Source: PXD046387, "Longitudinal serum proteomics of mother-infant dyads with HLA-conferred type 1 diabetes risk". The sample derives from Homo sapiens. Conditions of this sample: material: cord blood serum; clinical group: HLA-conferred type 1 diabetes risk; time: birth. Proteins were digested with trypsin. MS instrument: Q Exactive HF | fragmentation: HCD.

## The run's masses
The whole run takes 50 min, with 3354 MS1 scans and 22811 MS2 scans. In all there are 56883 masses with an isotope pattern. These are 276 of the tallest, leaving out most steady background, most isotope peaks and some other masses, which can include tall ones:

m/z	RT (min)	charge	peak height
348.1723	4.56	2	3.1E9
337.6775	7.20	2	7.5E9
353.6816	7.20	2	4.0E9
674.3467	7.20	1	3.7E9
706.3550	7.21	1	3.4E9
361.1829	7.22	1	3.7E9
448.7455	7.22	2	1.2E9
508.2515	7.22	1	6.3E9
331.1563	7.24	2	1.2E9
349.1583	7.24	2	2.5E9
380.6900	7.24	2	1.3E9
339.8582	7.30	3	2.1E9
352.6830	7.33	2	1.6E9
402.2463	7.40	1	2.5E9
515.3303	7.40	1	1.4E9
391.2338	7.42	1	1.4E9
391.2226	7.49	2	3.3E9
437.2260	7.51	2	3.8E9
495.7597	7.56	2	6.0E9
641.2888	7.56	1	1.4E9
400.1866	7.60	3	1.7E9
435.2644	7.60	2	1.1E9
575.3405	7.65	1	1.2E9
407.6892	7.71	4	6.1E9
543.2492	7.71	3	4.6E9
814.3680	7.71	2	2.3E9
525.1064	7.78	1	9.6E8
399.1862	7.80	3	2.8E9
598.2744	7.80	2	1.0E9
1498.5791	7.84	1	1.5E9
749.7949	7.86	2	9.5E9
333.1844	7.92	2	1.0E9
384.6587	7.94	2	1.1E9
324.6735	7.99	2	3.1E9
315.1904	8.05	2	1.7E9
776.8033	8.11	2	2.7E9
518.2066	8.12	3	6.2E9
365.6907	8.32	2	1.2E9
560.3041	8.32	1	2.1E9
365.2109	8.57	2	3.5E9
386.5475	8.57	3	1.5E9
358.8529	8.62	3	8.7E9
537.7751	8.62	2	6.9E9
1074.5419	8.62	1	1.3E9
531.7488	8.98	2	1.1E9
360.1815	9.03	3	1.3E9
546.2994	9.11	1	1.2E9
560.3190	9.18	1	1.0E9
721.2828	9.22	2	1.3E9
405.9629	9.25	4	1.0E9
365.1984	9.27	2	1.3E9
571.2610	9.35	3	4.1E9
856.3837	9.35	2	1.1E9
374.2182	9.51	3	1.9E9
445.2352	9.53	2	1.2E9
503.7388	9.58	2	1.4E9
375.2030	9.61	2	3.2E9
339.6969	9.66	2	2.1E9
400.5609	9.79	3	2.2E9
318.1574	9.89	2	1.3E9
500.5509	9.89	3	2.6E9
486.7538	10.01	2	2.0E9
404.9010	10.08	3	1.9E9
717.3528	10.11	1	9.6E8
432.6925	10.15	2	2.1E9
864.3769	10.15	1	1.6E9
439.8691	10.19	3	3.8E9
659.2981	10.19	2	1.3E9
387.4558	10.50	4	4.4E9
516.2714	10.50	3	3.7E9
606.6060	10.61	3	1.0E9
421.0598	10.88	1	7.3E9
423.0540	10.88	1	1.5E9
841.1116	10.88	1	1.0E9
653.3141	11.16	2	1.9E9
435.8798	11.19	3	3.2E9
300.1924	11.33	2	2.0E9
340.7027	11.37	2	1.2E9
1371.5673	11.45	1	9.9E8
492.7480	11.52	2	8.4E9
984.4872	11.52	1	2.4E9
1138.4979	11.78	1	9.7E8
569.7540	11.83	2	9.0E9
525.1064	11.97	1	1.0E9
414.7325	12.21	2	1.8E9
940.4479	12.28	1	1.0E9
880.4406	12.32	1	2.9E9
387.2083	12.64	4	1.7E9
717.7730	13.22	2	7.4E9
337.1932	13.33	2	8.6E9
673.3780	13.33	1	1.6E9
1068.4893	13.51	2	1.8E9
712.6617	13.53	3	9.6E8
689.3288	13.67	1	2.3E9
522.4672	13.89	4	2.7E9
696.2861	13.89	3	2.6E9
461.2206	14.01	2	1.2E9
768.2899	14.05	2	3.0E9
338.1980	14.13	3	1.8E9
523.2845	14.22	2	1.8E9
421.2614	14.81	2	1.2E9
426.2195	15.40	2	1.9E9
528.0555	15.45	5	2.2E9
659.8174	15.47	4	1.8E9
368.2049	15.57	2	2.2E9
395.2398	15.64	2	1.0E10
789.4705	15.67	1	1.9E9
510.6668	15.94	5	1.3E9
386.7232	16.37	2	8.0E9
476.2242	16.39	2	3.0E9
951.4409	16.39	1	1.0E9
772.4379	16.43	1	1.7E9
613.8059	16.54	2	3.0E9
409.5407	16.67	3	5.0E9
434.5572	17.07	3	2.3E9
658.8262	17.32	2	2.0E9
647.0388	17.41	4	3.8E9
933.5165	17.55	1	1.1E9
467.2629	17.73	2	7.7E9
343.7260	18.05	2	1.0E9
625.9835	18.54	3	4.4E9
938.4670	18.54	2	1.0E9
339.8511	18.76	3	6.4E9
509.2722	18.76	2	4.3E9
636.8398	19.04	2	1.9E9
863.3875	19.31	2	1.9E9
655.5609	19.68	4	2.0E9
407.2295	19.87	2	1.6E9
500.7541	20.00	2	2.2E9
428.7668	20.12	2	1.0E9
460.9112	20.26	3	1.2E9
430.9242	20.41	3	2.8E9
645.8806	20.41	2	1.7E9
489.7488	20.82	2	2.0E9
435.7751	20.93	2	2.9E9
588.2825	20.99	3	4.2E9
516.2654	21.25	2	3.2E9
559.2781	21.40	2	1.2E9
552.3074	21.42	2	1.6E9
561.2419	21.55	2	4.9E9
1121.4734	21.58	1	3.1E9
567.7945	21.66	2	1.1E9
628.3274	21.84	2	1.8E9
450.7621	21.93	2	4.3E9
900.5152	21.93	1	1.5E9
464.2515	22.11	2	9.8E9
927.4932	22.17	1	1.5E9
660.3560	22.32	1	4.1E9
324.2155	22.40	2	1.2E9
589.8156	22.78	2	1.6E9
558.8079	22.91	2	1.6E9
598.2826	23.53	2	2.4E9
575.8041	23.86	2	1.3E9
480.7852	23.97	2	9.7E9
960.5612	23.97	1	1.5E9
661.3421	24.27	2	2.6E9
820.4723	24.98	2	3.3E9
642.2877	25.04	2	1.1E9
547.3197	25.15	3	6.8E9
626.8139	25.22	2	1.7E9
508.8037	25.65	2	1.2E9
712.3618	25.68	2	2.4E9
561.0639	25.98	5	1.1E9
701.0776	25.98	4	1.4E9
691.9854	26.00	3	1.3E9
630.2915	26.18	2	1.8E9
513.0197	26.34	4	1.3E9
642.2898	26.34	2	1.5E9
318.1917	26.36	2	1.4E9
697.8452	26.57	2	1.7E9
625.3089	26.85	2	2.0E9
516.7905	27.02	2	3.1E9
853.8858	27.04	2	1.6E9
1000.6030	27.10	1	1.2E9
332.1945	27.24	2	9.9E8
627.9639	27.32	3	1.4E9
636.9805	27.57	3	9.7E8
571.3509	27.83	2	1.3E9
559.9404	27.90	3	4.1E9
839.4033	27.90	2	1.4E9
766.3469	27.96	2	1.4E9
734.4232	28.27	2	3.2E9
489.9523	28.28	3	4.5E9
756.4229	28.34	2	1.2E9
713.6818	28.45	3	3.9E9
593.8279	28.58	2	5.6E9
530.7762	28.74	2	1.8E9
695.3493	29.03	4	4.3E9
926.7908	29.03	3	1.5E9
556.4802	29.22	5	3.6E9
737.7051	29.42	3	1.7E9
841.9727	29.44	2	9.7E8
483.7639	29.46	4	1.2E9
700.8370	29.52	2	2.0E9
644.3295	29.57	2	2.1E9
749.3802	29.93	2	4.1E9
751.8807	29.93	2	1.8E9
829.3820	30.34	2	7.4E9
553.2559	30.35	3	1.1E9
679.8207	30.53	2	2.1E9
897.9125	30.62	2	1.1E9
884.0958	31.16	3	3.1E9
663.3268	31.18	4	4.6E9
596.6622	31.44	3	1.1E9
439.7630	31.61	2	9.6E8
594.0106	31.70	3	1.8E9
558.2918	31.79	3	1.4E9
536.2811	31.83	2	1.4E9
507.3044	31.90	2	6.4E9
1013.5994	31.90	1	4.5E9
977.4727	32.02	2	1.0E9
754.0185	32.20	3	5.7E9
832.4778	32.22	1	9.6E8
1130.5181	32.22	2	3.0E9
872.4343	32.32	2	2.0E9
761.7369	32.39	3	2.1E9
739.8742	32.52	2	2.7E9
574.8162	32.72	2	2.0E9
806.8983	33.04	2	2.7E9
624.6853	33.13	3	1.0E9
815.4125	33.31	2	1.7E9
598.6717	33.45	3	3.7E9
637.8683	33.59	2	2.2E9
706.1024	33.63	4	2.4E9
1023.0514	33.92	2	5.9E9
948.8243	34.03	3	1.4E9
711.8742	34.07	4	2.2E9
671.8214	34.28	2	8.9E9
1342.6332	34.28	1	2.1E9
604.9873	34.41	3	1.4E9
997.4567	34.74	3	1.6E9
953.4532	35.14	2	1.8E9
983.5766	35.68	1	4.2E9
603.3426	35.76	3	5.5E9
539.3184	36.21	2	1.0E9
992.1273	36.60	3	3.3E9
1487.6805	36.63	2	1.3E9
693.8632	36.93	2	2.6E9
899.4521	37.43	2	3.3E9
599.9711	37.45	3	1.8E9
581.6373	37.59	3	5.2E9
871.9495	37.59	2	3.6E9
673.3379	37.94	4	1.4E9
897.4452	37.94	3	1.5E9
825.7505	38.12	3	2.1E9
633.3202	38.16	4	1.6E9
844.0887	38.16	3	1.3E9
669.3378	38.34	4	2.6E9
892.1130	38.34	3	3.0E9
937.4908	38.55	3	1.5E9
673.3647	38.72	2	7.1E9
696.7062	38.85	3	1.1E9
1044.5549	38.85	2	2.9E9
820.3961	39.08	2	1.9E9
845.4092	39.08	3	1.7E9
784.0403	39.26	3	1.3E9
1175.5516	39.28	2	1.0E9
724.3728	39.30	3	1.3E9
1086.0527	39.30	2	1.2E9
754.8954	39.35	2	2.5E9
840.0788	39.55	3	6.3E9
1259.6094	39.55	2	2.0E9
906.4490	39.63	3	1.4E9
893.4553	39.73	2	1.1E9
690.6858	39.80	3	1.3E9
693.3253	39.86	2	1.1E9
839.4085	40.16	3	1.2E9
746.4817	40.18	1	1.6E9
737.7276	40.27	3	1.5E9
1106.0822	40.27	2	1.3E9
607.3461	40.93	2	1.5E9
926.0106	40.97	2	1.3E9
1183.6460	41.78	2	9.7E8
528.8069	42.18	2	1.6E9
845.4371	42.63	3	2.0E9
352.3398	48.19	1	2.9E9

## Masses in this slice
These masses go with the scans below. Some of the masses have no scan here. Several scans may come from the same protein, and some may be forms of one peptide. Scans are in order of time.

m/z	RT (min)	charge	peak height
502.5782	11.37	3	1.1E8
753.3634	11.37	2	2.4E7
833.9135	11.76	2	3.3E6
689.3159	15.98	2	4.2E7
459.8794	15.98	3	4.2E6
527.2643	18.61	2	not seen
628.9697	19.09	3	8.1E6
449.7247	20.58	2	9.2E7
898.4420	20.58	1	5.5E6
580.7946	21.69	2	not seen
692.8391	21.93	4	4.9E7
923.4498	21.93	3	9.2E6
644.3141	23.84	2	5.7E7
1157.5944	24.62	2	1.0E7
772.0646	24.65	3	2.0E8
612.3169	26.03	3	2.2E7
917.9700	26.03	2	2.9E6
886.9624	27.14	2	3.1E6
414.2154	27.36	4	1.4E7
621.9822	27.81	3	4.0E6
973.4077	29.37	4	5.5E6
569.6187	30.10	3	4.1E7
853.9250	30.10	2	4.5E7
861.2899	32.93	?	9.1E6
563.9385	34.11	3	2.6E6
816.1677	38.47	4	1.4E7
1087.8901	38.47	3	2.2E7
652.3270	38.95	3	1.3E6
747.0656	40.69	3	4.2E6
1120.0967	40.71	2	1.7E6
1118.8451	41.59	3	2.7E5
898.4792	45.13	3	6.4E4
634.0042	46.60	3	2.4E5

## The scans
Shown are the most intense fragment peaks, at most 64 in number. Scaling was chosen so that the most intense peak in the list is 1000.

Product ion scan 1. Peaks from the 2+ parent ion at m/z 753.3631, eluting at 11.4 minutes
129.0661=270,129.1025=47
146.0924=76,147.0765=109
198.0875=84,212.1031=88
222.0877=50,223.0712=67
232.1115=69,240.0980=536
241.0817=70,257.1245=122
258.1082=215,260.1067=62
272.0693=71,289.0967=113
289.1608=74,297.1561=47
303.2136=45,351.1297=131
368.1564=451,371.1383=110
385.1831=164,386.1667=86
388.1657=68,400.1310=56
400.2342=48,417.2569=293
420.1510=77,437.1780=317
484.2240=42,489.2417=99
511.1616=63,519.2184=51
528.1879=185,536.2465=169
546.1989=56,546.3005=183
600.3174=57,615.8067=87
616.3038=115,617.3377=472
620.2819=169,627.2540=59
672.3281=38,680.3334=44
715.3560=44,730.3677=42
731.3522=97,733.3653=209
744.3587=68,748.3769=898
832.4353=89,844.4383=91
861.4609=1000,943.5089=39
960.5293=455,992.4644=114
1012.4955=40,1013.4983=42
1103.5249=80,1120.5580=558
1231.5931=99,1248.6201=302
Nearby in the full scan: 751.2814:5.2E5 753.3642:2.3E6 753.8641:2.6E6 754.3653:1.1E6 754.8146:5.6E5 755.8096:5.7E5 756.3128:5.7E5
Assignment: EQQC[+57.0215]VIMAENRK
Est. probability: 99%
From: Plasminogen (PLG, P00747) (or a close relative)
Fragment matches:
303.21: y(2)
417.26: y(3)
546.30: y(4)
617.34: y(5)
748.38: y(6)
861.46: y(7)
960.53: y(8)
1120.56: y(9)
1248.62: y(10)
258.11: b(2)
386.17: b(3)
546.20: b(4)
129.10: y(1)-18
400.23: y(3)-17
730.37: y(6)-18
731.35: y(6)-17
844.44: y(7)-17
943.51: y(8)-17
1103.52: y(9)-17
1231.59: y(10)-17
615.81: y(10)-18^2
616.30: y(10)-17^2
680.33: y(11)-17^2
240.10: b(2)-18
241.08: b(2)-17
368.16: b(3)-18
528.19: b(4)-18
627.25: b(5)-18
744.36: precursor-18^2
232.11: int. C[+57.0215]V-28
257.12: int. QQ
260.11: int. C[+57.0215]V
289.10: int. QC[+57.0215]
388.17: int. QC[+57.0215]V

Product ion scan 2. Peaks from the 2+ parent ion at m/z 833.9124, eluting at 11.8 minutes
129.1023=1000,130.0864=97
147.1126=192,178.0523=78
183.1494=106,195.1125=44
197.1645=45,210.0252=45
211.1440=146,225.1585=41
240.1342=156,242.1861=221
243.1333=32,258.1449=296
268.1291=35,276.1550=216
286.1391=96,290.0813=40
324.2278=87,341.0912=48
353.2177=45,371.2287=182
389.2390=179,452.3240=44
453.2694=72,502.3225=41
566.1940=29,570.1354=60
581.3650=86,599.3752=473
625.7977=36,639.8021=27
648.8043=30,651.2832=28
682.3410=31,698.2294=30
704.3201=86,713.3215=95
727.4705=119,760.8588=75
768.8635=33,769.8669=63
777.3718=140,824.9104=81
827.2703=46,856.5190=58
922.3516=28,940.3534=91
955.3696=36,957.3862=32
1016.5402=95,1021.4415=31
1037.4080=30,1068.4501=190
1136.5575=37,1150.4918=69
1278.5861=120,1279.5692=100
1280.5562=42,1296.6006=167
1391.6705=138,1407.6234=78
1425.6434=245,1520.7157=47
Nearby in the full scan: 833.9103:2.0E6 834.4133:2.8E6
Assignment: KEYEQSESSPLELK
Est. probability: 40%
Alternative assignments: none of these [60%]
Fragment matches:
147.11: y(1)
389.24: y(3)
502.32: y(4)
599.38: y(5)
769.87: y(13)^2
258.14: b(2)
1068.45: b(9)
1278.59: b(11)
639.80: b(11)^2
1407.62: b(12)
704.32: b(12)^2
1520.72: b(13)
760.86: b(13)^2
129.10: y(1)-18
130.09: y(1)-17
242.19: y(2)-18
371.23: y(3)-18
581.37: y(5)-18
1391.67: y(12)-18
240.13: b(2)-18
824.91: precursor-18^2
453.27: int. PLEL

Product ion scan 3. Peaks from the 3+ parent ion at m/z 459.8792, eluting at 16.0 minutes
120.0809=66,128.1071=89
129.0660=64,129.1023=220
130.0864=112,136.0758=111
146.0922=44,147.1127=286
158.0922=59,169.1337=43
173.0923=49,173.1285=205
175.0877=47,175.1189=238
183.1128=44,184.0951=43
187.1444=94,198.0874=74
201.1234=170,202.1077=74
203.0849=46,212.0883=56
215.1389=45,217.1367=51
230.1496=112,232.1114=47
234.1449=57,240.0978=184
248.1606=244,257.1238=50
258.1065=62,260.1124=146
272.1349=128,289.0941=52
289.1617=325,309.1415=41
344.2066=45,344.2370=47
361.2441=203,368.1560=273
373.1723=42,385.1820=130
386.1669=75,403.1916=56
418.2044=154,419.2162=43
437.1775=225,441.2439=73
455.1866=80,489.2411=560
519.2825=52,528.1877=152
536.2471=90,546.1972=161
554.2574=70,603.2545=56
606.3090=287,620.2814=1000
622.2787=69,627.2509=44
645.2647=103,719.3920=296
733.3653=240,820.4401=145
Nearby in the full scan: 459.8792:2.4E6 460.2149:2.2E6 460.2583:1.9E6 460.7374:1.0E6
Relative to scan 1, the neutral mass is about 128.10 Da lighter. The peaks in common include that scan's b(2), b(3) and b(4). Shifted by that mass: scan 1's y(2) to 175.12 (y(1) here), y(3) to 289.16 (y(2) here), y(4) to 418.20 (y(3) here), y(5) to 489.24 (y(4) here), y(6) to 620.28 (y(5) here).
Assignment: EQQC[+57.0215]VIMAENR
Est. probability: 99%
From: Plasminogen (PLG, P00747) (or a close relative)
Fragment matches:
175.12: y(1)
289.16: y(2)
418.20: y(3)
489.24: y(4)
620.28: y(5)
733.37: y(6)
258.11: b(2)
386.17: b(3)
546.20: b(4)
645.26: b(5)
158.09: y(1)-17
272.13: y(2)-17
603.25: y(5)-17
240.10: b(2)-18
368.16: b(3)-18
528.19: b(4)-18
627.25: b(5)-18
203.08: int. MA
257.12: int. QQ
289.09: int. QC[+57.0215]

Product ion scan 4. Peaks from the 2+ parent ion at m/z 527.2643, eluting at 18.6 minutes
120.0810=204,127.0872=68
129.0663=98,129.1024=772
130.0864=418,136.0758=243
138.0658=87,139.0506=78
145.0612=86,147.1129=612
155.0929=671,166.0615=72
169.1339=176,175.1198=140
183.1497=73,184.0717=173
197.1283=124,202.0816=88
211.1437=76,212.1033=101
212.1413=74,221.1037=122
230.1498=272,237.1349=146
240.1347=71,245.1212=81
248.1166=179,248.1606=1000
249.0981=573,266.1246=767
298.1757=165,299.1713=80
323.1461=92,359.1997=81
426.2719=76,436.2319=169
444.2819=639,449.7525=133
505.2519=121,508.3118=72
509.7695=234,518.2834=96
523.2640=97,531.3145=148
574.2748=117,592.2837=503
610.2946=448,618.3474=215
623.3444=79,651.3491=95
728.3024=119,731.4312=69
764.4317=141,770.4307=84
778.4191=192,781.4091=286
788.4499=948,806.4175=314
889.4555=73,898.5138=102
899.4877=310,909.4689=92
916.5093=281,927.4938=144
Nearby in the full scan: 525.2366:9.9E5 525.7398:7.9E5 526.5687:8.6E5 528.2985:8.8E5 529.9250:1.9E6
Assignment: GSGAGTDFTLK
Est. probability: 85%
Alternative assignments: none of these [15%]
From: Probable non-functional immunoglobulin kappa variable 2D-24 (IGKV2D-24, A0A075B6R9) (or a close relative)
Fragment matches:
147.11: y(1)
508.31: y(4)
623.34: y(5)
781.41: y(7)
909.47: y(9)
145.06: b(2)
202.08: b(3)
129.10: y(1)-18
130.09: y(1)-17
184.07: b(3)-18
120.08: imm. F

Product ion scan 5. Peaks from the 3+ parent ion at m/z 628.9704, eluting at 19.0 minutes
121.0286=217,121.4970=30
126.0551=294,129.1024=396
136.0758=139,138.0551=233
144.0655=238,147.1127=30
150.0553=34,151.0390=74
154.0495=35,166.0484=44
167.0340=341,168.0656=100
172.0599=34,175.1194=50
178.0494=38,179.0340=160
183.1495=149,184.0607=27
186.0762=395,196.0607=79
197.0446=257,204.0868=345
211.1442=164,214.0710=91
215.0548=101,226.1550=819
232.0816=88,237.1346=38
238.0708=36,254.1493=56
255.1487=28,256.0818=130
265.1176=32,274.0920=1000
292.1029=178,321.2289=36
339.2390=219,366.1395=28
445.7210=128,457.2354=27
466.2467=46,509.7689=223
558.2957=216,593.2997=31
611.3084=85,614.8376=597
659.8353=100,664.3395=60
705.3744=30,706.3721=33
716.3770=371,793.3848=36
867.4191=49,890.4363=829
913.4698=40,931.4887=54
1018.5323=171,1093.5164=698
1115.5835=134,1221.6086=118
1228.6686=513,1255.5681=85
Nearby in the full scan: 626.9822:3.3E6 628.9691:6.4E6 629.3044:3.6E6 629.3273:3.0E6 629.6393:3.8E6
Assignment: IPKPEASFSPR with O-linked sugar of composition HexNAc1Hex1NeuAc1 (+656.228 Da) (unlocalised)
Est. probability: 90%
From: Inter-alpha-trypsin inhibitor heavy chain H4 (ITIH4, Q14624)
Fragment matches:
175.12: y(1)
593.30: y(5)
664.34: y(6)
793.38: y(7)
890.44: y(8)
445.72: y(8)^2
1018.53: y(9)
509.77: y(9)^2
1115.58: y(10)
558.30: y(10)^2
211.14: b(2)
339.24: b(3)
321.23: b(3)-18
706.37: b(7)-17
183.15: a(2)
138.06: HexNAc fragment oxonium
144.07: HexNAc fragment oxonium
168.07: HexNAc-2H2O oxonium
186.08: HexNAc-H2O oxonium
204.09: HexNAc oxonium
274.09: NeuAc-H2O oxonium
292.10: NeuAc oxonium
366.14: HexHexNAc oxonium
614.84: Y0^2
716.38: Y1^2
1228.67: Y0
226.16: int. PK

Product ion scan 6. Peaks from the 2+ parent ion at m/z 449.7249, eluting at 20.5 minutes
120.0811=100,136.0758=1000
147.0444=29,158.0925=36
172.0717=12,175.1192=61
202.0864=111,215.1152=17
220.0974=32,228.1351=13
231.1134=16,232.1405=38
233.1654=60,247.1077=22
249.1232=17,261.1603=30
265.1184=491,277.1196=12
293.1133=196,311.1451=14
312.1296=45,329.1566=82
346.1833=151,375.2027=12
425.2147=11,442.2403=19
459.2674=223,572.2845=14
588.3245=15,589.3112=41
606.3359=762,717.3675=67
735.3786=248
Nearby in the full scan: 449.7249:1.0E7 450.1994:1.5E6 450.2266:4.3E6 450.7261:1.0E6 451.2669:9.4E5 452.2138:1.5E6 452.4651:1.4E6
Assignment: YEFLNGR
Est. probability: 99%
From: Plasminogen (PLG, P00747)
Fragment matches:
175.12: y(1)
232.14: y(2)
346.18: y(3)
459.27: y(4)
606.34: y(5)
735.38: y(6)
293.11: b(2)
158.09: y(1)-17
215.12: y(2)-17
329.16: y(3)-17
442.24: y(4)-17
589.31: y(5)-17
717.37: y(6)-18
265.12: a(2)
172.07: int. NG
228.14: int. LN
233.17: int. FL-28
249.12: int. EF-28
261.16: int. FL
277.12: int. EF
375.20: int. FLN
120.08: imm. F
136.08: imm. Y

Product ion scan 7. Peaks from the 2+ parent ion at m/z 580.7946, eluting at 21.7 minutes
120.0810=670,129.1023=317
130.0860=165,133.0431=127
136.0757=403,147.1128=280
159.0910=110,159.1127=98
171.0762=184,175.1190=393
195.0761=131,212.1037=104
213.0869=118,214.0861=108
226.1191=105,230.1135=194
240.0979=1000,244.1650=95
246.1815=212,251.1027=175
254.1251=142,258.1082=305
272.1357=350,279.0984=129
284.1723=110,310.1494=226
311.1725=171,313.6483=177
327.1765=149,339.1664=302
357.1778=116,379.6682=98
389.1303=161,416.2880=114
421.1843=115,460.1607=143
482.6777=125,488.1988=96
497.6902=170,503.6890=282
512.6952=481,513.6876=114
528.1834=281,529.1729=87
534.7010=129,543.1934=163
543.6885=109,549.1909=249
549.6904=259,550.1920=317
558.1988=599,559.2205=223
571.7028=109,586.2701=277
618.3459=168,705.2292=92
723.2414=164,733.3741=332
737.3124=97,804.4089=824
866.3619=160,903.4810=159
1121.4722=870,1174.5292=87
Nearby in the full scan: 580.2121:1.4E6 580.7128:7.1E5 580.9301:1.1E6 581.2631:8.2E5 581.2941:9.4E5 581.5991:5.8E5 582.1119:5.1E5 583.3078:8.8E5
Assignment: [+42.0106]-AGSVADSDAVVK
Est. probability: 99%
From: Galectin-related protein (LGALSL, Q3ZCW2)
Fragment matches:
147.11: y(1)
246.18: y(2)
416.29: y(4)
618.35: y(6)
733.37: y(7)
804.41: y(8)
903.48: y(9)
171.08: b(2)
258.11: b(3)
357.18: b(4)
129.10: y(1)-18
130.09: y(1)-17
240.10: b(3)-18
339.17: b(4)-18
230.11: a(3)
389.13: int. ADSD

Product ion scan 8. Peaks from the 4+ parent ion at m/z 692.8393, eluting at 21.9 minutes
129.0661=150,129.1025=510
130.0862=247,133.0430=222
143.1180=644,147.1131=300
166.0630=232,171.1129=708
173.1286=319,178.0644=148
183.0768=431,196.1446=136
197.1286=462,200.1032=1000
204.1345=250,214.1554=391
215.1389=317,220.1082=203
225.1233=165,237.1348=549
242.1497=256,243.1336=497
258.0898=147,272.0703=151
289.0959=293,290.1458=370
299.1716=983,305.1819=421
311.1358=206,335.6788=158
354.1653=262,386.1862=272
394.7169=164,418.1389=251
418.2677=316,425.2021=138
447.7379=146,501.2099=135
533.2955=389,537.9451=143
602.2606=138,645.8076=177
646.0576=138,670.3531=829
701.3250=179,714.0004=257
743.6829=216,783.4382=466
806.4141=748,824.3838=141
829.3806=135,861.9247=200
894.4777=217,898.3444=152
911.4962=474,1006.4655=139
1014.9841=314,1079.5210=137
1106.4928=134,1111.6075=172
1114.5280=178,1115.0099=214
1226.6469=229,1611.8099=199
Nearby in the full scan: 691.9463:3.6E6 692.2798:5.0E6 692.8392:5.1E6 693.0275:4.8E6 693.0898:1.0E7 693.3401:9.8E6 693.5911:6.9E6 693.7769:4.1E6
Assignment: VAQLEAQC[+57.0215]QEPC[+57.0215]KDTVQIHDITGK
Est. probability: 99%
From: Fibrinogen gamma chain (FGG, P02679)
Fragment matches:
147.11: y(1)
204.13: y(2)
305.18: y(3)
418.27: y(4)
533.30: y(5)
670.35: y(6)
335.68: y(6)^2
783.44: y(7)
911.50: y(8)
1111.61: y(10)
1226.65: y(11)
1611.81: y(14)
806.41: y(14)^2
537.95: y(14)^3
1014.98: y(17)^2
1114.53: y(19)^2
171.11: b(2)
299.17: b(3)
129.10: y(1)-18
130.09: y(1)-17
894.48: y(8)-17
447.74: y(8)-17^2
861.92: y(15)-18^2
1006.47: y(17)-17^2
143.12: a(2)
197.13: int. IT-18
200.10: int. AQ
214.16: int. QL-28
215.14: int. IT
225.12: int. LE-18
242.15: int. QL
243.13: int. LE
258.09: int. PC[+57.0215]
289.10: int. QC[+57.0215]
386.19: int. PC[+57.0215]K
418.14: int. C[+57.0215]QE
501.21: int. PC[+57.0215]KD
602.26: int. PC[+57.0215]KDT
701.33: int. PC[+57.0215]KDTV
133.04: imm. C(cam)

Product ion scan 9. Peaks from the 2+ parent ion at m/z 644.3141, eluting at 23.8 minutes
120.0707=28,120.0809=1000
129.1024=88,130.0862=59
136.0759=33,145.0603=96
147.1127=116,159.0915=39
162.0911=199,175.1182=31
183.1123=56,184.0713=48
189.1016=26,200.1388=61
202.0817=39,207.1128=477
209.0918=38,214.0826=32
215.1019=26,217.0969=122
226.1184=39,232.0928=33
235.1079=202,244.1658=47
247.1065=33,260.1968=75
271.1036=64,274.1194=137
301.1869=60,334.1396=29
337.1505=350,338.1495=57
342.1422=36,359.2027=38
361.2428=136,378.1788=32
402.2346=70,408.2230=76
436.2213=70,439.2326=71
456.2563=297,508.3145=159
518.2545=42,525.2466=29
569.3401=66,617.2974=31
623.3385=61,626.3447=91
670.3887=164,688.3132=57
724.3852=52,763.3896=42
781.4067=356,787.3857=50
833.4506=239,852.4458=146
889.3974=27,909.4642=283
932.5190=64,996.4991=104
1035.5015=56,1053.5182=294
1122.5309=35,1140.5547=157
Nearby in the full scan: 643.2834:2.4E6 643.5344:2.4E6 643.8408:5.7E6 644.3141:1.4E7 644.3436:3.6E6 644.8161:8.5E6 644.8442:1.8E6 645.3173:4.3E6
Relative to scan 4, this peptide measures about 234.10 Da heavier. Recurring here: scan 4's y(1), y(4), y(5), y(7) and y(9).
Assignment: FSGSGAGTDFTLK
Est. probability: 99%
From: Probable non-functional immunoglobulin kappa variable 2D-24 (IGKV2D-24, A0A075B6R9) (or a close relative)
Fragment matches:
147.11: y(1)
260.20: y(2)
361.24: y(3)
508.31: y(4)
623.34: y(5)
724.39: y(6)
781.41: y(7)
852.45: y(8)
909.46: y(9)
996.50: y(10)
1053.52: y(11)
1140.55: y(12)
235.11: b(2)
129.10: y(1)-18
130.09: y(1)-17
763.39: y(7)-18
1035.50: y(11)-18
518.25: y(11)-18^2
1122.53: y(12)-18
217.10: b(2)-18
274.12: b(3)-18
207.11: a(2)
145.06: int. SG
184.07: int. GSG-18
202.08: int. GSG
214.08: int. SGS-18
232.09: int. SGS
120.08: imm. F
Apparently also in the isolation window: EPQVYTLPPSR, 2+, precursor 643.84. Ions: y(1) 175.12, y(3) 359.20, y(4) 456.26, y(5) 569.34, y(6) 670.39, y(7) 833.45, y(8) 932.52

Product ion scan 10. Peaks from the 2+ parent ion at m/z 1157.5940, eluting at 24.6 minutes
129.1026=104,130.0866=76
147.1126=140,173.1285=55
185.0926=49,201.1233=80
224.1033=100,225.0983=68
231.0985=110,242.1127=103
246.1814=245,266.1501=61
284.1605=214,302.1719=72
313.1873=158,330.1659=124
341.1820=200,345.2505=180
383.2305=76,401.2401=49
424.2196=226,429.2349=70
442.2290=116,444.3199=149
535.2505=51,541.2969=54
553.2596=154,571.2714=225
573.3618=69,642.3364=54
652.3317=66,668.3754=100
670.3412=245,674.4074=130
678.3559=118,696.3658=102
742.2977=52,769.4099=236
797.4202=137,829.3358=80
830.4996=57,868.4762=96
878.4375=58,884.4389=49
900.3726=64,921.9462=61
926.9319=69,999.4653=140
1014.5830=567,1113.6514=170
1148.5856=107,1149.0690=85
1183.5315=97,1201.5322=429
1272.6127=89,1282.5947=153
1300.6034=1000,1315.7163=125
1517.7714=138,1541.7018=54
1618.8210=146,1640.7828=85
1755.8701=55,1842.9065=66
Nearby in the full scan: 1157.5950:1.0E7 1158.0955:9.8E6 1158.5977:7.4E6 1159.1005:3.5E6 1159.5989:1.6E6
Assignment: VTTVASHTSDSDVPSGVTEVVVK
Est. probability: 99%
From: Clusterin (CLU, P10909)
Fragment matches:
147.11: y(1)
246.18: y(2)
345.25: y(3)
444.32: y(4)
573.36: y(5)
674.41: y(6)
830.50: y(8)
1014.58: y(10)
1113.65: y(11)
1315.72: y(13)
1517.77: y(15)
1618.82: y(16)
1755.87: y(17)
878.44: y(17)^2
1842.91: y(18)
921.95: y(18)^2
201.12: b(2)
302.17: b(3)
401.24: b(4)
696.37: b(7)
797.42: b(8)
884.44: b(9)
999.47: b(10)
1201.53: b(12)
1300.60: b(13)
1541.70: b(16)
1640.78: b(17)
129.10: y(1)-18
130.09: y(1)-17
284.16: b(3)-18
383.23: b(4)-18
541.30: b(6)-18
678.36: b(7)-18
1183.53: b(12)-18
1282.59: b(13)-18
926.93: b(19)-18^2
173.13: a(2)
668.38: a(7)
1272.61: a(13)
1148.59: precursor-18^2
1149.07: precursor-17^2
185.09: int. PS
224.10: int. PSG-18
225.10: int. SH
231.10: int. TE
242.11: int. PSG
330.17: int. VTE
341.18: int. VPSG
429.23: int. VTEV
442.23: int. PSGVT
571.27: int. PSGVTE

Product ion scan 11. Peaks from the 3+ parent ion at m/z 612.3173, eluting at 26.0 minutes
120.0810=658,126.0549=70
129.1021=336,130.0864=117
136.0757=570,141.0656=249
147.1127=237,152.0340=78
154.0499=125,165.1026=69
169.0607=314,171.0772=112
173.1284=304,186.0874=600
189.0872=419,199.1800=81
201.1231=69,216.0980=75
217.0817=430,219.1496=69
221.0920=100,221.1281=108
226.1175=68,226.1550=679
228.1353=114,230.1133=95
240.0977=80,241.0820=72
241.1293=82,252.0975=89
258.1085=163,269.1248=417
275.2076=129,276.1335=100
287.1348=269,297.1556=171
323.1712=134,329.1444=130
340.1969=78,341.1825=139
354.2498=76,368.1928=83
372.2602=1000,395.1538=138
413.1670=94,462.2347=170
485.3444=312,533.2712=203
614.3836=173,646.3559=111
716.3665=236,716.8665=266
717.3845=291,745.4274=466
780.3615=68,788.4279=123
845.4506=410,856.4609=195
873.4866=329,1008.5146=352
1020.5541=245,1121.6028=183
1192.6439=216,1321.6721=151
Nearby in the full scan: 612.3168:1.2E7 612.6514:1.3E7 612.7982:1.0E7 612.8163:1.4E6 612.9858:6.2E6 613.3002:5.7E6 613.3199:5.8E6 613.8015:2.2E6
Assignment: ANTVQEATFQMELPKK
Est. probability: 99%
From: Inter-alpha-trypsin inhibitor heavy chain H4 (ITIH4, Q14624)
Fragment matches:
147.11: y(1)
275.21: y(2)
372.26: y(3)
485.34: y(4)
614.38: y(5)
745.43: y(6)
873.49: y(7)
1020.55: y(8)
1121.60: y(9)
1192.64: y(10)
1321.67: y(11)
186.09: b(2)
287.13: b(3)
129.10: y(1)-18
130.09: y(1)-17
354.25: y(3)-18
856.46: y(7)-17
716.37: y(12)-18^2
716.87: y(12)-17^2
169.06: b(2)-17
269.12: b(3)-18
368.19: b(4)-18
173.13: int. TV-28
201.12: int. TV
216.10: int. NT
226.16: int. PK
228.14: int. VQ
230.11: int. QE-28
240.10: int. QE-18
258.11: int. QE
276.13: int. FQ
329.14: int. QEA
120.08: imm. F

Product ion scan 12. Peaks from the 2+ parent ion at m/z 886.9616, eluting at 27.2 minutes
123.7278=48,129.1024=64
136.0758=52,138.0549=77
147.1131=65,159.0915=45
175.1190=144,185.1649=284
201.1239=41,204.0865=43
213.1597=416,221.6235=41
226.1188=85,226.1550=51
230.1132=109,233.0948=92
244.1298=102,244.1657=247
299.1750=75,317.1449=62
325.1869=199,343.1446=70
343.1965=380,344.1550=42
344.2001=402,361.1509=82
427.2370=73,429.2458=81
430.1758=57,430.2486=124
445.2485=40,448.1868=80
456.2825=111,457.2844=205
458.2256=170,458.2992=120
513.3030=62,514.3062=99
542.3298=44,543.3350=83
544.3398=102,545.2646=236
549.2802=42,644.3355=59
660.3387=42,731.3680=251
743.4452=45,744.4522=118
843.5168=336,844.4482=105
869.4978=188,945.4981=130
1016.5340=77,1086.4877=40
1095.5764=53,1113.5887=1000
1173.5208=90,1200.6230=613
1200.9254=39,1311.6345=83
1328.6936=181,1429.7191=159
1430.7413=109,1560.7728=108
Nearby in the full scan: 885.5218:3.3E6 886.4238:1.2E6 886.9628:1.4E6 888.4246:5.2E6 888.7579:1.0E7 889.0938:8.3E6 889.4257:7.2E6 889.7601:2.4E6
Assignment: IVMTQSPATLSVSPGER
Est. probability: 99%
From: Immunoglobulin kappa variable 3D-15 (IGKV3D-15, A0A087WSY6) (or a close relative)
Fragment matches:
175.12: y(1)
545.26: y(5)
644.34: y(6)
731.37: y(7)
844.45: y(8)
945.50: y(9)
1016.53: y(10)
1113.59: y(11)
1200.62: y(12)
1429.72: y(14)
1560.77: y(15)
213.16: b(2)
344.20: b(3)
445.25: b(4)
660.34: b(6)
344.16: y(3)-17
1095.58: y(11)-18
427.24: b(4)-18
185.16: a(2)
201.12: int. LS
230.11: int. TQ
233.09: int. MT
317.14: int. TQS
343.14: int. MTQ-18
361.15: int. MTQ
448.19: int. MTQS

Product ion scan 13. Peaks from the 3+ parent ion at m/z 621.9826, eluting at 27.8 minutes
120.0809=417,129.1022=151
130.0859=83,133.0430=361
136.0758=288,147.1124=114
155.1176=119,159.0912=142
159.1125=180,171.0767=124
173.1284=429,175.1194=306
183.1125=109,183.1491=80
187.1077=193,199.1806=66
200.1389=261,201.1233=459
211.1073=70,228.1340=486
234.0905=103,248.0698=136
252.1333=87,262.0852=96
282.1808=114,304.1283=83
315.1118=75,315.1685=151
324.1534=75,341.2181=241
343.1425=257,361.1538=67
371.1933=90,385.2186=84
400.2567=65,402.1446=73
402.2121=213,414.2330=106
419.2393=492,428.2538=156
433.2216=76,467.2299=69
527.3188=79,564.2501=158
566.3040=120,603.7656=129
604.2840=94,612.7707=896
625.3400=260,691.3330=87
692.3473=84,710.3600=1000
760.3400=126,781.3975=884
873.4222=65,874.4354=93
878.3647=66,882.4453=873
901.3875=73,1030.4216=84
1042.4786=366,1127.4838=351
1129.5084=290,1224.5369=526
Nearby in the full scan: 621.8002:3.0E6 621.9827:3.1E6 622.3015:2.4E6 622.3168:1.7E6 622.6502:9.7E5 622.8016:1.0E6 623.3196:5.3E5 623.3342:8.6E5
Assignment: VSLNILPPEEEEETHK
Est. probability: 99%
From: Trem-like transcript 1 protein (TREML1, Q86YW5)
Fragment matches:
147.11: y(1)
385.22: y(3)
901.39: y(7)
1030.42: y(8)
1127.48: y(9)
564.25: y(9)^2
1224.54: y(10)
612.77: y(10)^2
187.11: b(2)
414.23: b(4)
527.32: b(5)
129.10: y(1)-18
130.09: y(1)-17
603.77: y(10)-18^2
282.18: b(3)-18
159.11: a(2)
315.17: int. SLN
324.15: int. PPE
341.22: int. LNI

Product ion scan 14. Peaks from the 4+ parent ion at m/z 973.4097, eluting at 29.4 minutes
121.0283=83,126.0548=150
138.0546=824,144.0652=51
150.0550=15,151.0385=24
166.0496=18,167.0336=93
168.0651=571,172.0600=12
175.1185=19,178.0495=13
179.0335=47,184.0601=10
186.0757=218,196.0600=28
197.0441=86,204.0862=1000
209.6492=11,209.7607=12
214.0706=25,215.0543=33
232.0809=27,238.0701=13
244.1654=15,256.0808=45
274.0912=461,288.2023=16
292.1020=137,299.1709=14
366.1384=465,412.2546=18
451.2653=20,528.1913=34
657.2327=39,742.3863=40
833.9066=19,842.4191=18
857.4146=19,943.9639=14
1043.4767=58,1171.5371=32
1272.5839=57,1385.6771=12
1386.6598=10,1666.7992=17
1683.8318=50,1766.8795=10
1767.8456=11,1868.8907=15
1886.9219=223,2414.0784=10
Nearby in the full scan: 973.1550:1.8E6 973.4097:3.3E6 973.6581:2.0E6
Assignment: LAN[+2204.7724]LTQGEDQYYLR with an M+2 precursor
Est. probability: 90%
From: Clusterin (CLU, P10909)
Fragment matches:
175.12: y(1)
288.20: y(2)
451.27: y(3)
742.39: y(5)
857.41: y(6)
1043.48: y(8)
1171.54: y(9)
1272.58: y(10)
1385.68: y(11)
299.17: b(3)
412.25: b(4)
138.05: HexNAc fragment oxonium
144.07: HexNAc fragment oxonium
168.07: HexNAc-2H2O oxonium
186.08: HexNAc-H2O oxonium
204.09: HexNAc oxonium
274.09: NeuAc-H2O oxonium
292.10: NeuAc oxonium
366.14: HexHexNAc oxonium
528.19: Hex2HexNAc oxonium
657.23: HexHexNAcNeuAc oxonium
842.42: Y0^2
943.96: Y1^2
1683.83: Y0
1886.92: Y1
2414.08: Y4

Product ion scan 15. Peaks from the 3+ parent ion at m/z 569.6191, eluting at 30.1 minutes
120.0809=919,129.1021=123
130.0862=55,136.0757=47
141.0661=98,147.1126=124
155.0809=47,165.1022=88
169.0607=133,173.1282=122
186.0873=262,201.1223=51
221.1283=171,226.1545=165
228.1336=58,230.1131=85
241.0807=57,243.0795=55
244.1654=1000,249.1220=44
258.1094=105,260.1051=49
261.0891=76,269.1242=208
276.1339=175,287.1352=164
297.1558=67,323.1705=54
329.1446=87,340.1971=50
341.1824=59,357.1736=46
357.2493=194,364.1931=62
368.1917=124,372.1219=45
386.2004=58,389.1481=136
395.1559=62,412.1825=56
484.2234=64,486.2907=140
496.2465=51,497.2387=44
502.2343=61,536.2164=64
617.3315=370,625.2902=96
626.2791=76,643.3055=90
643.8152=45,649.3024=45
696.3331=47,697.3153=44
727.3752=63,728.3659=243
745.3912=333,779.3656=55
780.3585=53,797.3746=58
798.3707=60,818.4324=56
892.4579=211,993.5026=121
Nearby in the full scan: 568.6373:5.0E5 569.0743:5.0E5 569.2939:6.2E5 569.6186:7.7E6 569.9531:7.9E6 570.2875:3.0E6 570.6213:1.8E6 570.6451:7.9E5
Compared with scan 11, the neutral mass is about 128.09 Da lighter. Shared peaks include scan 11's b(2), b(3) and y(1). Moved by the same mass: scan 11's y(3) to 244.17 (y(2) here), y(4) to 357.25 (y(3) here), y(5) to 486.29 (y(4) here), y(6) to 617.33 (y(5) here), y(7) to 745.39 (y(6) here).
Assignment: ANTVQEATFQMELPK
Est. probability: 99%
From: Inter-alpha-trypsin inhibitor heavy chain H4 (ITIH4, Q14624)
Fragment matches:
147.11: y(1)
244.17: y(2)
357.25: y(3)
486.29: y(4)
617.33: y(5)
745.39: y(6)
892.46: y(7)
993.50: y(8)
186.09: b(2)
287.14: b(3)
386.20: b(4)
643.31: b(6)
129.10: y(1)-18
130.09: y(1)-17
226.15: y(2)-18
727.38: y(6)-18
728.37: y(6)-17
364.19: y(6)-18^2
169.06: b(2)-17
269.12: b(3)-18
368.19: b(4)-18
496.25: b(5)-18
497.24: b(5)-17
625.29: b(6)-18
626.28: b(6)-17
696.33: b(7)-18
697.32: b(7)-17
797.37: b(8)-18
173.13: int. TV-28
201.12: int. TV
221.13: int. TF-28
228.13: int. VQ
230.11: int. QE-28
243.08: int. ME-18
249.12: int. TF
258.11: int. QE
260.11: int. QM
261.09: int. ME
276.13: int. FQ
329.14: int. QEA
357.17: int. VQE
389.15: int. QME
502.23: int. QMEL
536.22: int. FQME
120.08: imm. F
798.37: b(8)-18 isotope

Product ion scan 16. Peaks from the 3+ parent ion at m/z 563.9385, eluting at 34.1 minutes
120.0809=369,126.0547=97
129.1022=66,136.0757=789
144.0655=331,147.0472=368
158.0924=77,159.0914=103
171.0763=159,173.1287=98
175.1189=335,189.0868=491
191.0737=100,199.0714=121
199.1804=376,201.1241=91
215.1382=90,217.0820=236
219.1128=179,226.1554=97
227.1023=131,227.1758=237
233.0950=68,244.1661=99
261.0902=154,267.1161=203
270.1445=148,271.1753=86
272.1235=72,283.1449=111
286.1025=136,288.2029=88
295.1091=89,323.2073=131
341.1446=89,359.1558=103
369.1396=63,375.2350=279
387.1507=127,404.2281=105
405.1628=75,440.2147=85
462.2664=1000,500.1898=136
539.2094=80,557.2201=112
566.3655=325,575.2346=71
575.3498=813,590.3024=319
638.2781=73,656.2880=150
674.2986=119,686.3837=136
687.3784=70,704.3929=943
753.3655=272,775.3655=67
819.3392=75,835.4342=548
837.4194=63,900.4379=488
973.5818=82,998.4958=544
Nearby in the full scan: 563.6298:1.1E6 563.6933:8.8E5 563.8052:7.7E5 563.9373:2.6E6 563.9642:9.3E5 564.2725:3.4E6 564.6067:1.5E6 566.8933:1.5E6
Assignment: DTSTSTVYMELSSLR
Est. probability: 99%
From: Immunoglobulin heavy variable 1-46 (IGHV1-46, P01743)
Fragment matches:
175.12: y(1)
288.20: y(2)
375.24: y(3)
462.27: y(4)
575.35: y(5)
704.39: y(6)
835.43: y(7)
998.50: y(8)
217.08: b(2)
405.16: b(4)
158.09: y(1)-17
271.18: y(2)-17
686.38: y(6)-18
199.07: b(2)-18
286.10: b(3)-18
387.15: b(4)-18
575.23: b(6)-18
674.30: b(7)-18
189.09: a(2)
173.13: int. TV-28
201.12: int. TV
233.10: int. ME-28
261.09: int. ME
267.12: int. YM-28
295.11: int. YM
136.08: imm. Y

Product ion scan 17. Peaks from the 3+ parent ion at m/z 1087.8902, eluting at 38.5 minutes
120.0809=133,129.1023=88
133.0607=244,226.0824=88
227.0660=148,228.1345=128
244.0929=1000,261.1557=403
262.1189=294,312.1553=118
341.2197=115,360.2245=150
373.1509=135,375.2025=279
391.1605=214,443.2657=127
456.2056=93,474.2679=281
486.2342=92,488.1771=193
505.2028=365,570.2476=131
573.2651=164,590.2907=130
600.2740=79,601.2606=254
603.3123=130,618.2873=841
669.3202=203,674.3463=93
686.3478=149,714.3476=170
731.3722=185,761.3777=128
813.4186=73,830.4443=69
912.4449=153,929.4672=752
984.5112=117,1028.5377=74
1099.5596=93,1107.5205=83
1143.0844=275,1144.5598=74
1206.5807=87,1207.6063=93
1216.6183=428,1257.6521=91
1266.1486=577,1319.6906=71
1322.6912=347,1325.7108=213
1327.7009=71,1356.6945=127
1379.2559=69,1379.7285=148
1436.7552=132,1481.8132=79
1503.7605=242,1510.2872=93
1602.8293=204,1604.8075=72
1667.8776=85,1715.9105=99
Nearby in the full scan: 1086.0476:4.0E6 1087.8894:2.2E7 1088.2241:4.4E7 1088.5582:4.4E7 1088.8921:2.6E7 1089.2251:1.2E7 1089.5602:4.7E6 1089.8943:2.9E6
Assignment: DQFNLIVFSTEATQWRPSLVPASAENVNK
Est. probability: 99%
From: Inter-alpha-trypsin inhibitor heavy chain H4 (ITIH4, Q14624)
Fragment matches:
261.16: y(2)
360.22: y(3)
474.27: y(4)
603.31: y(5)
674.35: y(6)
761.38: y(7)
929.47: y(9)
1028.54: y(10)
1325.71: y(13)
1481.81: y(14)
1667.88: y(15)
984.51: y(18)^2
1099.56: y(20)^2
1143.08: y(21)^2
1216.62: y(22)^2
1266.15: y(23)^2
1322.69: y(24)^2
244.09: b(2)
391.16: b(3)
505.20: b(4)
618.29: b(5)
731.37: b(6)
830.44: b(7)
129.10: y(1)-18
912.44: y(9)-17
1207.61: y(22)-18^2
226.08: b(2)-18
227.07: b(2)-17
373.15: b(3)-18
488.18: b(4)-17
600.27: b(5)-18
601.26: b(5)-17
714.35: b(6)-17
813.42: b(7)-17
590.29: a(5)
228.13: int. NL
262.12: int. FN
341.22: int. NLI
375.20: int. FNL
456.21: int. PASAE
120.08: imm. F

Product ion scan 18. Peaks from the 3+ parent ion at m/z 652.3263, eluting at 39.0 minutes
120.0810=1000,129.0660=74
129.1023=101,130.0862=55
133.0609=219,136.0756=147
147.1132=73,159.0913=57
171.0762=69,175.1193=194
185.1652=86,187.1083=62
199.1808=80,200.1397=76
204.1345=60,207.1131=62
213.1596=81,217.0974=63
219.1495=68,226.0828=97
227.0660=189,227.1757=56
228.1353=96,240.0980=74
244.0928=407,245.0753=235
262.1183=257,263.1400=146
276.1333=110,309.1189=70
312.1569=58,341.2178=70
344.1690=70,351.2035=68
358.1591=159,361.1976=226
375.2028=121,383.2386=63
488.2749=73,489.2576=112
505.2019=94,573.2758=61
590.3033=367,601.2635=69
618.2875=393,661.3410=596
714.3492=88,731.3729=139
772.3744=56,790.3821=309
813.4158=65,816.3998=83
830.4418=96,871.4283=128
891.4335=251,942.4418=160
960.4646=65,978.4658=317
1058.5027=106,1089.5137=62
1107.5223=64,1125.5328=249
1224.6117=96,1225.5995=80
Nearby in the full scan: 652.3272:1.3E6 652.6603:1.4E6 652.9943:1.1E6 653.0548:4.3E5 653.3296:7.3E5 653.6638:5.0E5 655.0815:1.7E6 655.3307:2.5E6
Compared with scan 17, the neutral mass is about 1306.69 Da lighter. Shared peaks include scan 17's b(2), b(4), b(5), b(6) and b(7). Moved by the same mass: that scan's y(14) to 175.12 (y(1) here).
Assignment: DQFNLIVFSTEATQWR
Est. probability: 99%
From: Inter-alpha-trypsin inhibitor heavy chain H4 (ITIH4, Q14624)
Fragment matches:
175.12: y(1)
361.20: y(2)
489.26: y(3)
590.30: y(4)
661.34: y(5)
790.38: y(6)
891.43: y(7)
978.47: y(8)
1125.53: y(9)
1224.61: y(10)
244.09: b(2)
505.20: b(4)
618.29: b(5)
731.37: b(6)
830.44: b(7)
344.17: y(2)-17
573.28: y(4)-17
772.37: y(6)-18
1107.52: y(9)-18
226.08: b(2)-18
227.07: b(2)-17
601.26: b(5)-17
714.35: b(6)-17
813.42: b(7)-17
185.17: int. IV-28
199.18: int. LI-28
200.14: int. NL-28
213.16: int. IV
227.18: int. LI
228.14: int. NL
262.12: int. FN
276.13: int. QF
341.22: int. NLI
375.20: int. FNL
120.08: imm. F
159.09: imm. W

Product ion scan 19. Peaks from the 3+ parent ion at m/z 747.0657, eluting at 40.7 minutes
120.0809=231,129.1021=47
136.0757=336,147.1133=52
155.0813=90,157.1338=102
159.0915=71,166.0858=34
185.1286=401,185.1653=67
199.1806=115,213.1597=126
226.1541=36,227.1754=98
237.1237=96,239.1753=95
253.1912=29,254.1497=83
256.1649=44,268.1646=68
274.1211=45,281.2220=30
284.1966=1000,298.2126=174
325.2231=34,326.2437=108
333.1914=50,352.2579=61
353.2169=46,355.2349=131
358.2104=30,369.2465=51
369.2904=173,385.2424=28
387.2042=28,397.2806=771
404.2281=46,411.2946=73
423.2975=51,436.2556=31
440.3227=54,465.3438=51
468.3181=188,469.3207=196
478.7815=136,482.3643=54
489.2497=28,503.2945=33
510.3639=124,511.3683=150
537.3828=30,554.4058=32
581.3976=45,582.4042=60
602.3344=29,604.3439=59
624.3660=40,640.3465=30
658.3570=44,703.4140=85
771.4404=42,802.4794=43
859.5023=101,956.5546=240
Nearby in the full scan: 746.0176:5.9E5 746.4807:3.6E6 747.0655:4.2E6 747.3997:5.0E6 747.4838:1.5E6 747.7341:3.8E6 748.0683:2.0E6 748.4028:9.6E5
Assignment: ATLVC[+57.0215]LISDFYPGAVKVAWK with an M+1 precursor
Est. probability: 80%
Alternative assignments: none of these [20%]
From: Immunoglobulin lambda constant 6 (IGLC6, P0CF74), if the peptide is right
Fragment matches:
147.11: y(1)
333.19: y(2)
404.23: y(3)
503.29: y(4)
385.24: b(4)
658.36: b(6)
771.44: b(7)
129.10: y(1)-18
387.20: y(3)-17
155.08: b(2)-18
268.16: b(3)-18
640.35: b(6)-18
120.08: imm. F
136.08: imm. Y
159.09: imm. W

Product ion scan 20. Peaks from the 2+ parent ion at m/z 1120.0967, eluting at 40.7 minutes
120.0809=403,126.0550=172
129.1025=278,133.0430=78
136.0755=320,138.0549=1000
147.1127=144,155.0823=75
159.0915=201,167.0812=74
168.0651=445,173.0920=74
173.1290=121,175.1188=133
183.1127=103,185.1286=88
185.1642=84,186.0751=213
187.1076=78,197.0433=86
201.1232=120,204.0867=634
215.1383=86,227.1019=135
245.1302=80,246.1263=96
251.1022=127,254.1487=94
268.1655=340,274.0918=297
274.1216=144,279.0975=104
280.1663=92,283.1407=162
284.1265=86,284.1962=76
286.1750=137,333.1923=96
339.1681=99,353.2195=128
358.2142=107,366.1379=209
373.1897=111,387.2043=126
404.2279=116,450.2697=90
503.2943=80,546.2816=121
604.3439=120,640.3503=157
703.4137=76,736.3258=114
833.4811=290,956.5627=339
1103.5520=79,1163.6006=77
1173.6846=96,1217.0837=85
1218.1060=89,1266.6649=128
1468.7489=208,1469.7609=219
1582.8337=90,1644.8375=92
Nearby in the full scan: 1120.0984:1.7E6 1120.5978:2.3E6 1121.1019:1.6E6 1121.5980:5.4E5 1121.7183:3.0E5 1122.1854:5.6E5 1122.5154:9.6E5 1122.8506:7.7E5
Assignment: ATLVC[+57.0215]LISDFYPGAVKVAWK with an M+1 precursor
Est. probability: 75%
Alternative assignments: none of these [25%]
From: Immunoglobulin lambda constant 6 (IGLC6, P0CF74), if the peptide is right
Fragment matches:
147.11: y(1)
333.19: y(2)
404.23: y(3)
503.29: y(4)
173.09: b(2)
286.18: b(3)
129.10: y(1)-18
387.20: y(3)-17
155.08: b(2)-18
268.17: b(3)-18
640.35: b(6)-18
373.19: int. LVC[+57.0215]
120.08: imm. F
133.04: imm. C(cam)
136.08: imm. Y
159.09: imm. W

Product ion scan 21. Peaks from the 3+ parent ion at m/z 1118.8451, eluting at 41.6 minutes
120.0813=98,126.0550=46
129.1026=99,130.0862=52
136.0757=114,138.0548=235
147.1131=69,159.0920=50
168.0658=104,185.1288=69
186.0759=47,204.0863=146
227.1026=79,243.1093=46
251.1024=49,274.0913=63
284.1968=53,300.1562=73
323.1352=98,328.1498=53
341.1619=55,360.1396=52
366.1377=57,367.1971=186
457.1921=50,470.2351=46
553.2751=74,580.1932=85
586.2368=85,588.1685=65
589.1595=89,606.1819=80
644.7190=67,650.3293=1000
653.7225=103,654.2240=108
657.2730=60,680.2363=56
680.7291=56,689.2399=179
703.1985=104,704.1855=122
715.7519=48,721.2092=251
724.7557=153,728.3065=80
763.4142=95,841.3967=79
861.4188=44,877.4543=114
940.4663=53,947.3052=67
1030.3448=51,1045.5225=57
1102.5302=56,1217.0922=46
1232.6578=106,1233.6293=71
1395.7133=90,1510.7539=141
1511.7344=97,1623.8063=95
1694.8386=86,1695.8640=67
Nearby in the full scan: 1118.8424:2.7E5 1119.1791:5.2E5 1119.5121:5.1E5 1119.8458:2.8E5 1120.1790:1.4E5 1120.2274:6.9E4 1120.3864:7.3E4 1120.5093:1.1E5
Assignment: QPNC[+47.9847]DDPETEEAALVAIDYINQNLPWGYK
Est. probability: 85%
Alternative assignments: none of these [15%]
From: Alpha-2-HS-glycoprotein (AHSG, P02765)
Fragment matches:
147.11: y(1)
367.20: y(3)
553.28: y(4)
650.33: y(5)
763.41: y(6)
877.45: y(7)
1232.66: y(10)
1395.71: y(11)
1510.75: y(12)
1623.81: y(13)
1694.84: y(14)
606.18: b(5)
721.21: b(6)
947.31: b(8)
129.10: y(1)-18
130.09: y(1)-17
1102.53: y(9)-17
323.14: b(3)-17
588.17: b(5)-18
589.16: b(5)-17
703.20: b(6)-18
704.19: b(6)-17
1030.34: b(9)-18
185.13: int. AL
227.10: int. PE
243.11: int. NQ
284.20: int. ALV
300.16: int. AID
328.15: int. PET
341.16: int. PWG
360.14: int. ETE
457.19: int. PETE
470.24: int. INQN
586.24: int. PETEE
657.27: int. PETEEA
136.08: imm. Y
159.09: imm. W

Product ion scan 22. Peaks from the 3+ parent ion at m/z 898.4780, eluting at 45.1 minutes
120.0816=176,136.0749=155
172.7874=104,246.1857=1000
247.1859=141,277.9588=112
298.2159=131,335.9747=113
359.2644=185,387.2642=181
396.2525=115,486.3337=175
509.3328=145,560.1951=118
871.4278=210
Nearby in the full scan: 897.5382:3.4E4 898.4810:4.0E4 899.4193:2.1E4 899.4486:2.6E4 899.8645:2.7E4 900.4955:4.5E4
Assignment: no reliable match

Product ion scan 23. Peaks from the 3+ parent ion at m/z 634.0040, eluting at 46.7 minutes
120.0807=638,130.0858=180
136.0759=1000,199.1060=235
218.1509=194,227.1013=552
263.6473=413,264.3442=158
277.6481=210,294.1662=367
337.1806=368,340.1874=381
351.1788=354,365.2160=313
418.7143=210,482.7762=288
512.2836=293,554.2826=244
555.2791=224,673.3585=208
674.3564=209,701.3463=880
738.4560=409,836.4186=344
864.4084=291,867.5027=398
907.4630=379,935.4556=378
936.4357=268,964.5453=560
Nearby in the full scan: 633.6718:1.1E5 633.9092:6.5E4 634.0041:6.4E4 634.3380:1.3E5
Assignment: unknown

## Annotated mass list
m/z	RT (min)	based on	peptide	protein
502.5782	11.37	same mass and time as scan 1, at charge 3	EQQC[+57.0215]VIMAENRK	PLG (or a close relative)
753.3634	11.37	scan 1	EQQC[+57.0215]VIMAENRK	PLG (or a close relative)
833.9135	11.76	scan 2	KEYEQSESSPLELK (only a guess)	-
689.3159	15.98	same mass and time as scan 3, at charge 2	EQQC[+57.0215]VIMAENR	PLG (or a close relative)
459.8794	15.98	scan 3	EQQC[+57.0215]VIMAENR	PLG (or a close relative)
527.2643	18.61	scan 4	GSGAGTDFTLK	IGKV2D-24 (or a close relative)
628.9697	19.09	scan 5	IPKPEASFSPR plus O-linked sugar of composition HexNAc1Hex1NeuAc1 (+656.228 Da), site not determined	ITIH4
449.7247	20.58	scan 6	YEFLNGR	PLG
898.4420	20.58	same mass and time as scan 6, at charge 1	YEFLNGR	PLG
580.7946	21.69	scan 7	[+42.0106]-AGSVADSDAVVK	LGALSL
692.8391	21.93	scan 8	VAQLEAQC[+57.0215]QEPC[+57.0215]KDTVQIHDITGK	FGG
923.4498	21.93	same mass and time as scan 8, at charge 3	VAQLEAQC[+57.0215]QEPC[+57.0215]KDTVQIHDITGK	FGG
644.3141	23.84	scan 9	FSGSGAGTDFTLK	IGKV2D-24 (or a close relative)
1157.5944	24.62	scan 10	VTTVASHTSDSDVPSGVTEVVVK	CLU
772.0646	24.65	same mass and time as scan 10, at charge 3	VTTVASHTSDSDVPSGVTEVVVK	CLU
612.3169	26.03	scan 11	ANTVQEATFQMELPKK	ITIH4
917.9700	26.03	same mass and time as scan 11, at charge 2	ANTVQEATFQMELPKK	ITIH4
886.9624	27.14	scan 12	IVMTQSPATLSVSPGER	IGKV3D-15 (or a close relative)
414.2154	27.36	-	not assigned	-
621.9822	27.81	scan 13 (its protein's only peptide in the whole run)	VSLNILPPEEEEETHK	TREML1 (rests on one peptide)
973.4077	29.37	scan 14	LAN[+2204.7724]LTQGEDQYYLR with an M+2 precursor	CLU
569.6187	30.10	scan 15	ANTVQEATFQMELPK	ITIH4
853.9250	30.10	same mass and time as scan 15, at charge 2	ANTVQEATFQMELPK	ITIH4
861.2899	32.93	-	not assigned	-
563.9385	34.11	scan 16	DTSTSTVYMELSSLR	IGHV1-46
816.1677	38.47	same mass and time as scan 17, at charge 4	DQFNLIVFSTEATQWRPSLVPASAENVNK	ITIH4
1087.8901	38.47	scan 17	DQFNLIVFSTEATQWRPSLVPASAENVNK	ITIH4
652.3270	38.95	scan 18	DQFNLIVFSTEATQWR	ITIH4
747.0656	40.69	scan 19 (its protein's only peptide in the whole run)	ATLVC[+57.0215]LISDFYPGAVKVAWK with an M+1 precursor (uncertain)	IGLC6, if the peptide is right (rests on one peptide)
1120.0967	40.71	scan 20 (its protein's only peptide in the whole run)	ATLVC[+57.0215]LISDFYPGAVKVAWK with an M+1 precursor (uncertain)	IGLC6, if the peptide is right (rests on one peptide)
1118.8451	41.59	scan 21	QPNC[+47.9847]DDPETEEAALVAIDYINQNLPWGYK	AHSG
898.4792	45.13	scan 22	not assigned	-
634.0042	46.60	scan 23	not assigned	-

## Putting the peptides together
- Scans 1, 3 and 6: 3 peptides of Plasminogen (PLG, P00747). These scans cover residues 70-81 and 732-738 of its 810 residues. 2 of the peptides could also come from a close relative.
- Scans 4 and 9: 2 peptides of Probable non-functional immunoglobulin kappa variable 2D-24 (IGKV2D-24, A0A075B6R9). These scans cover residues 87-99 of its 120 residues. Each could also come from a close relative.
- Scans 5, 11, 15, 17 and 18: 5 peptides of Inter-alpha-trypsin inhibitor heavy chain H4 (ITIH4, Q14624). These scans cover residues 61-76, 308-336 and 634-644 of its 930 residues.
- Scans 10 and 14: 2 peptides of Clusterin (CLU, P10909). These scans cover residues 372-408 of its 449 residues.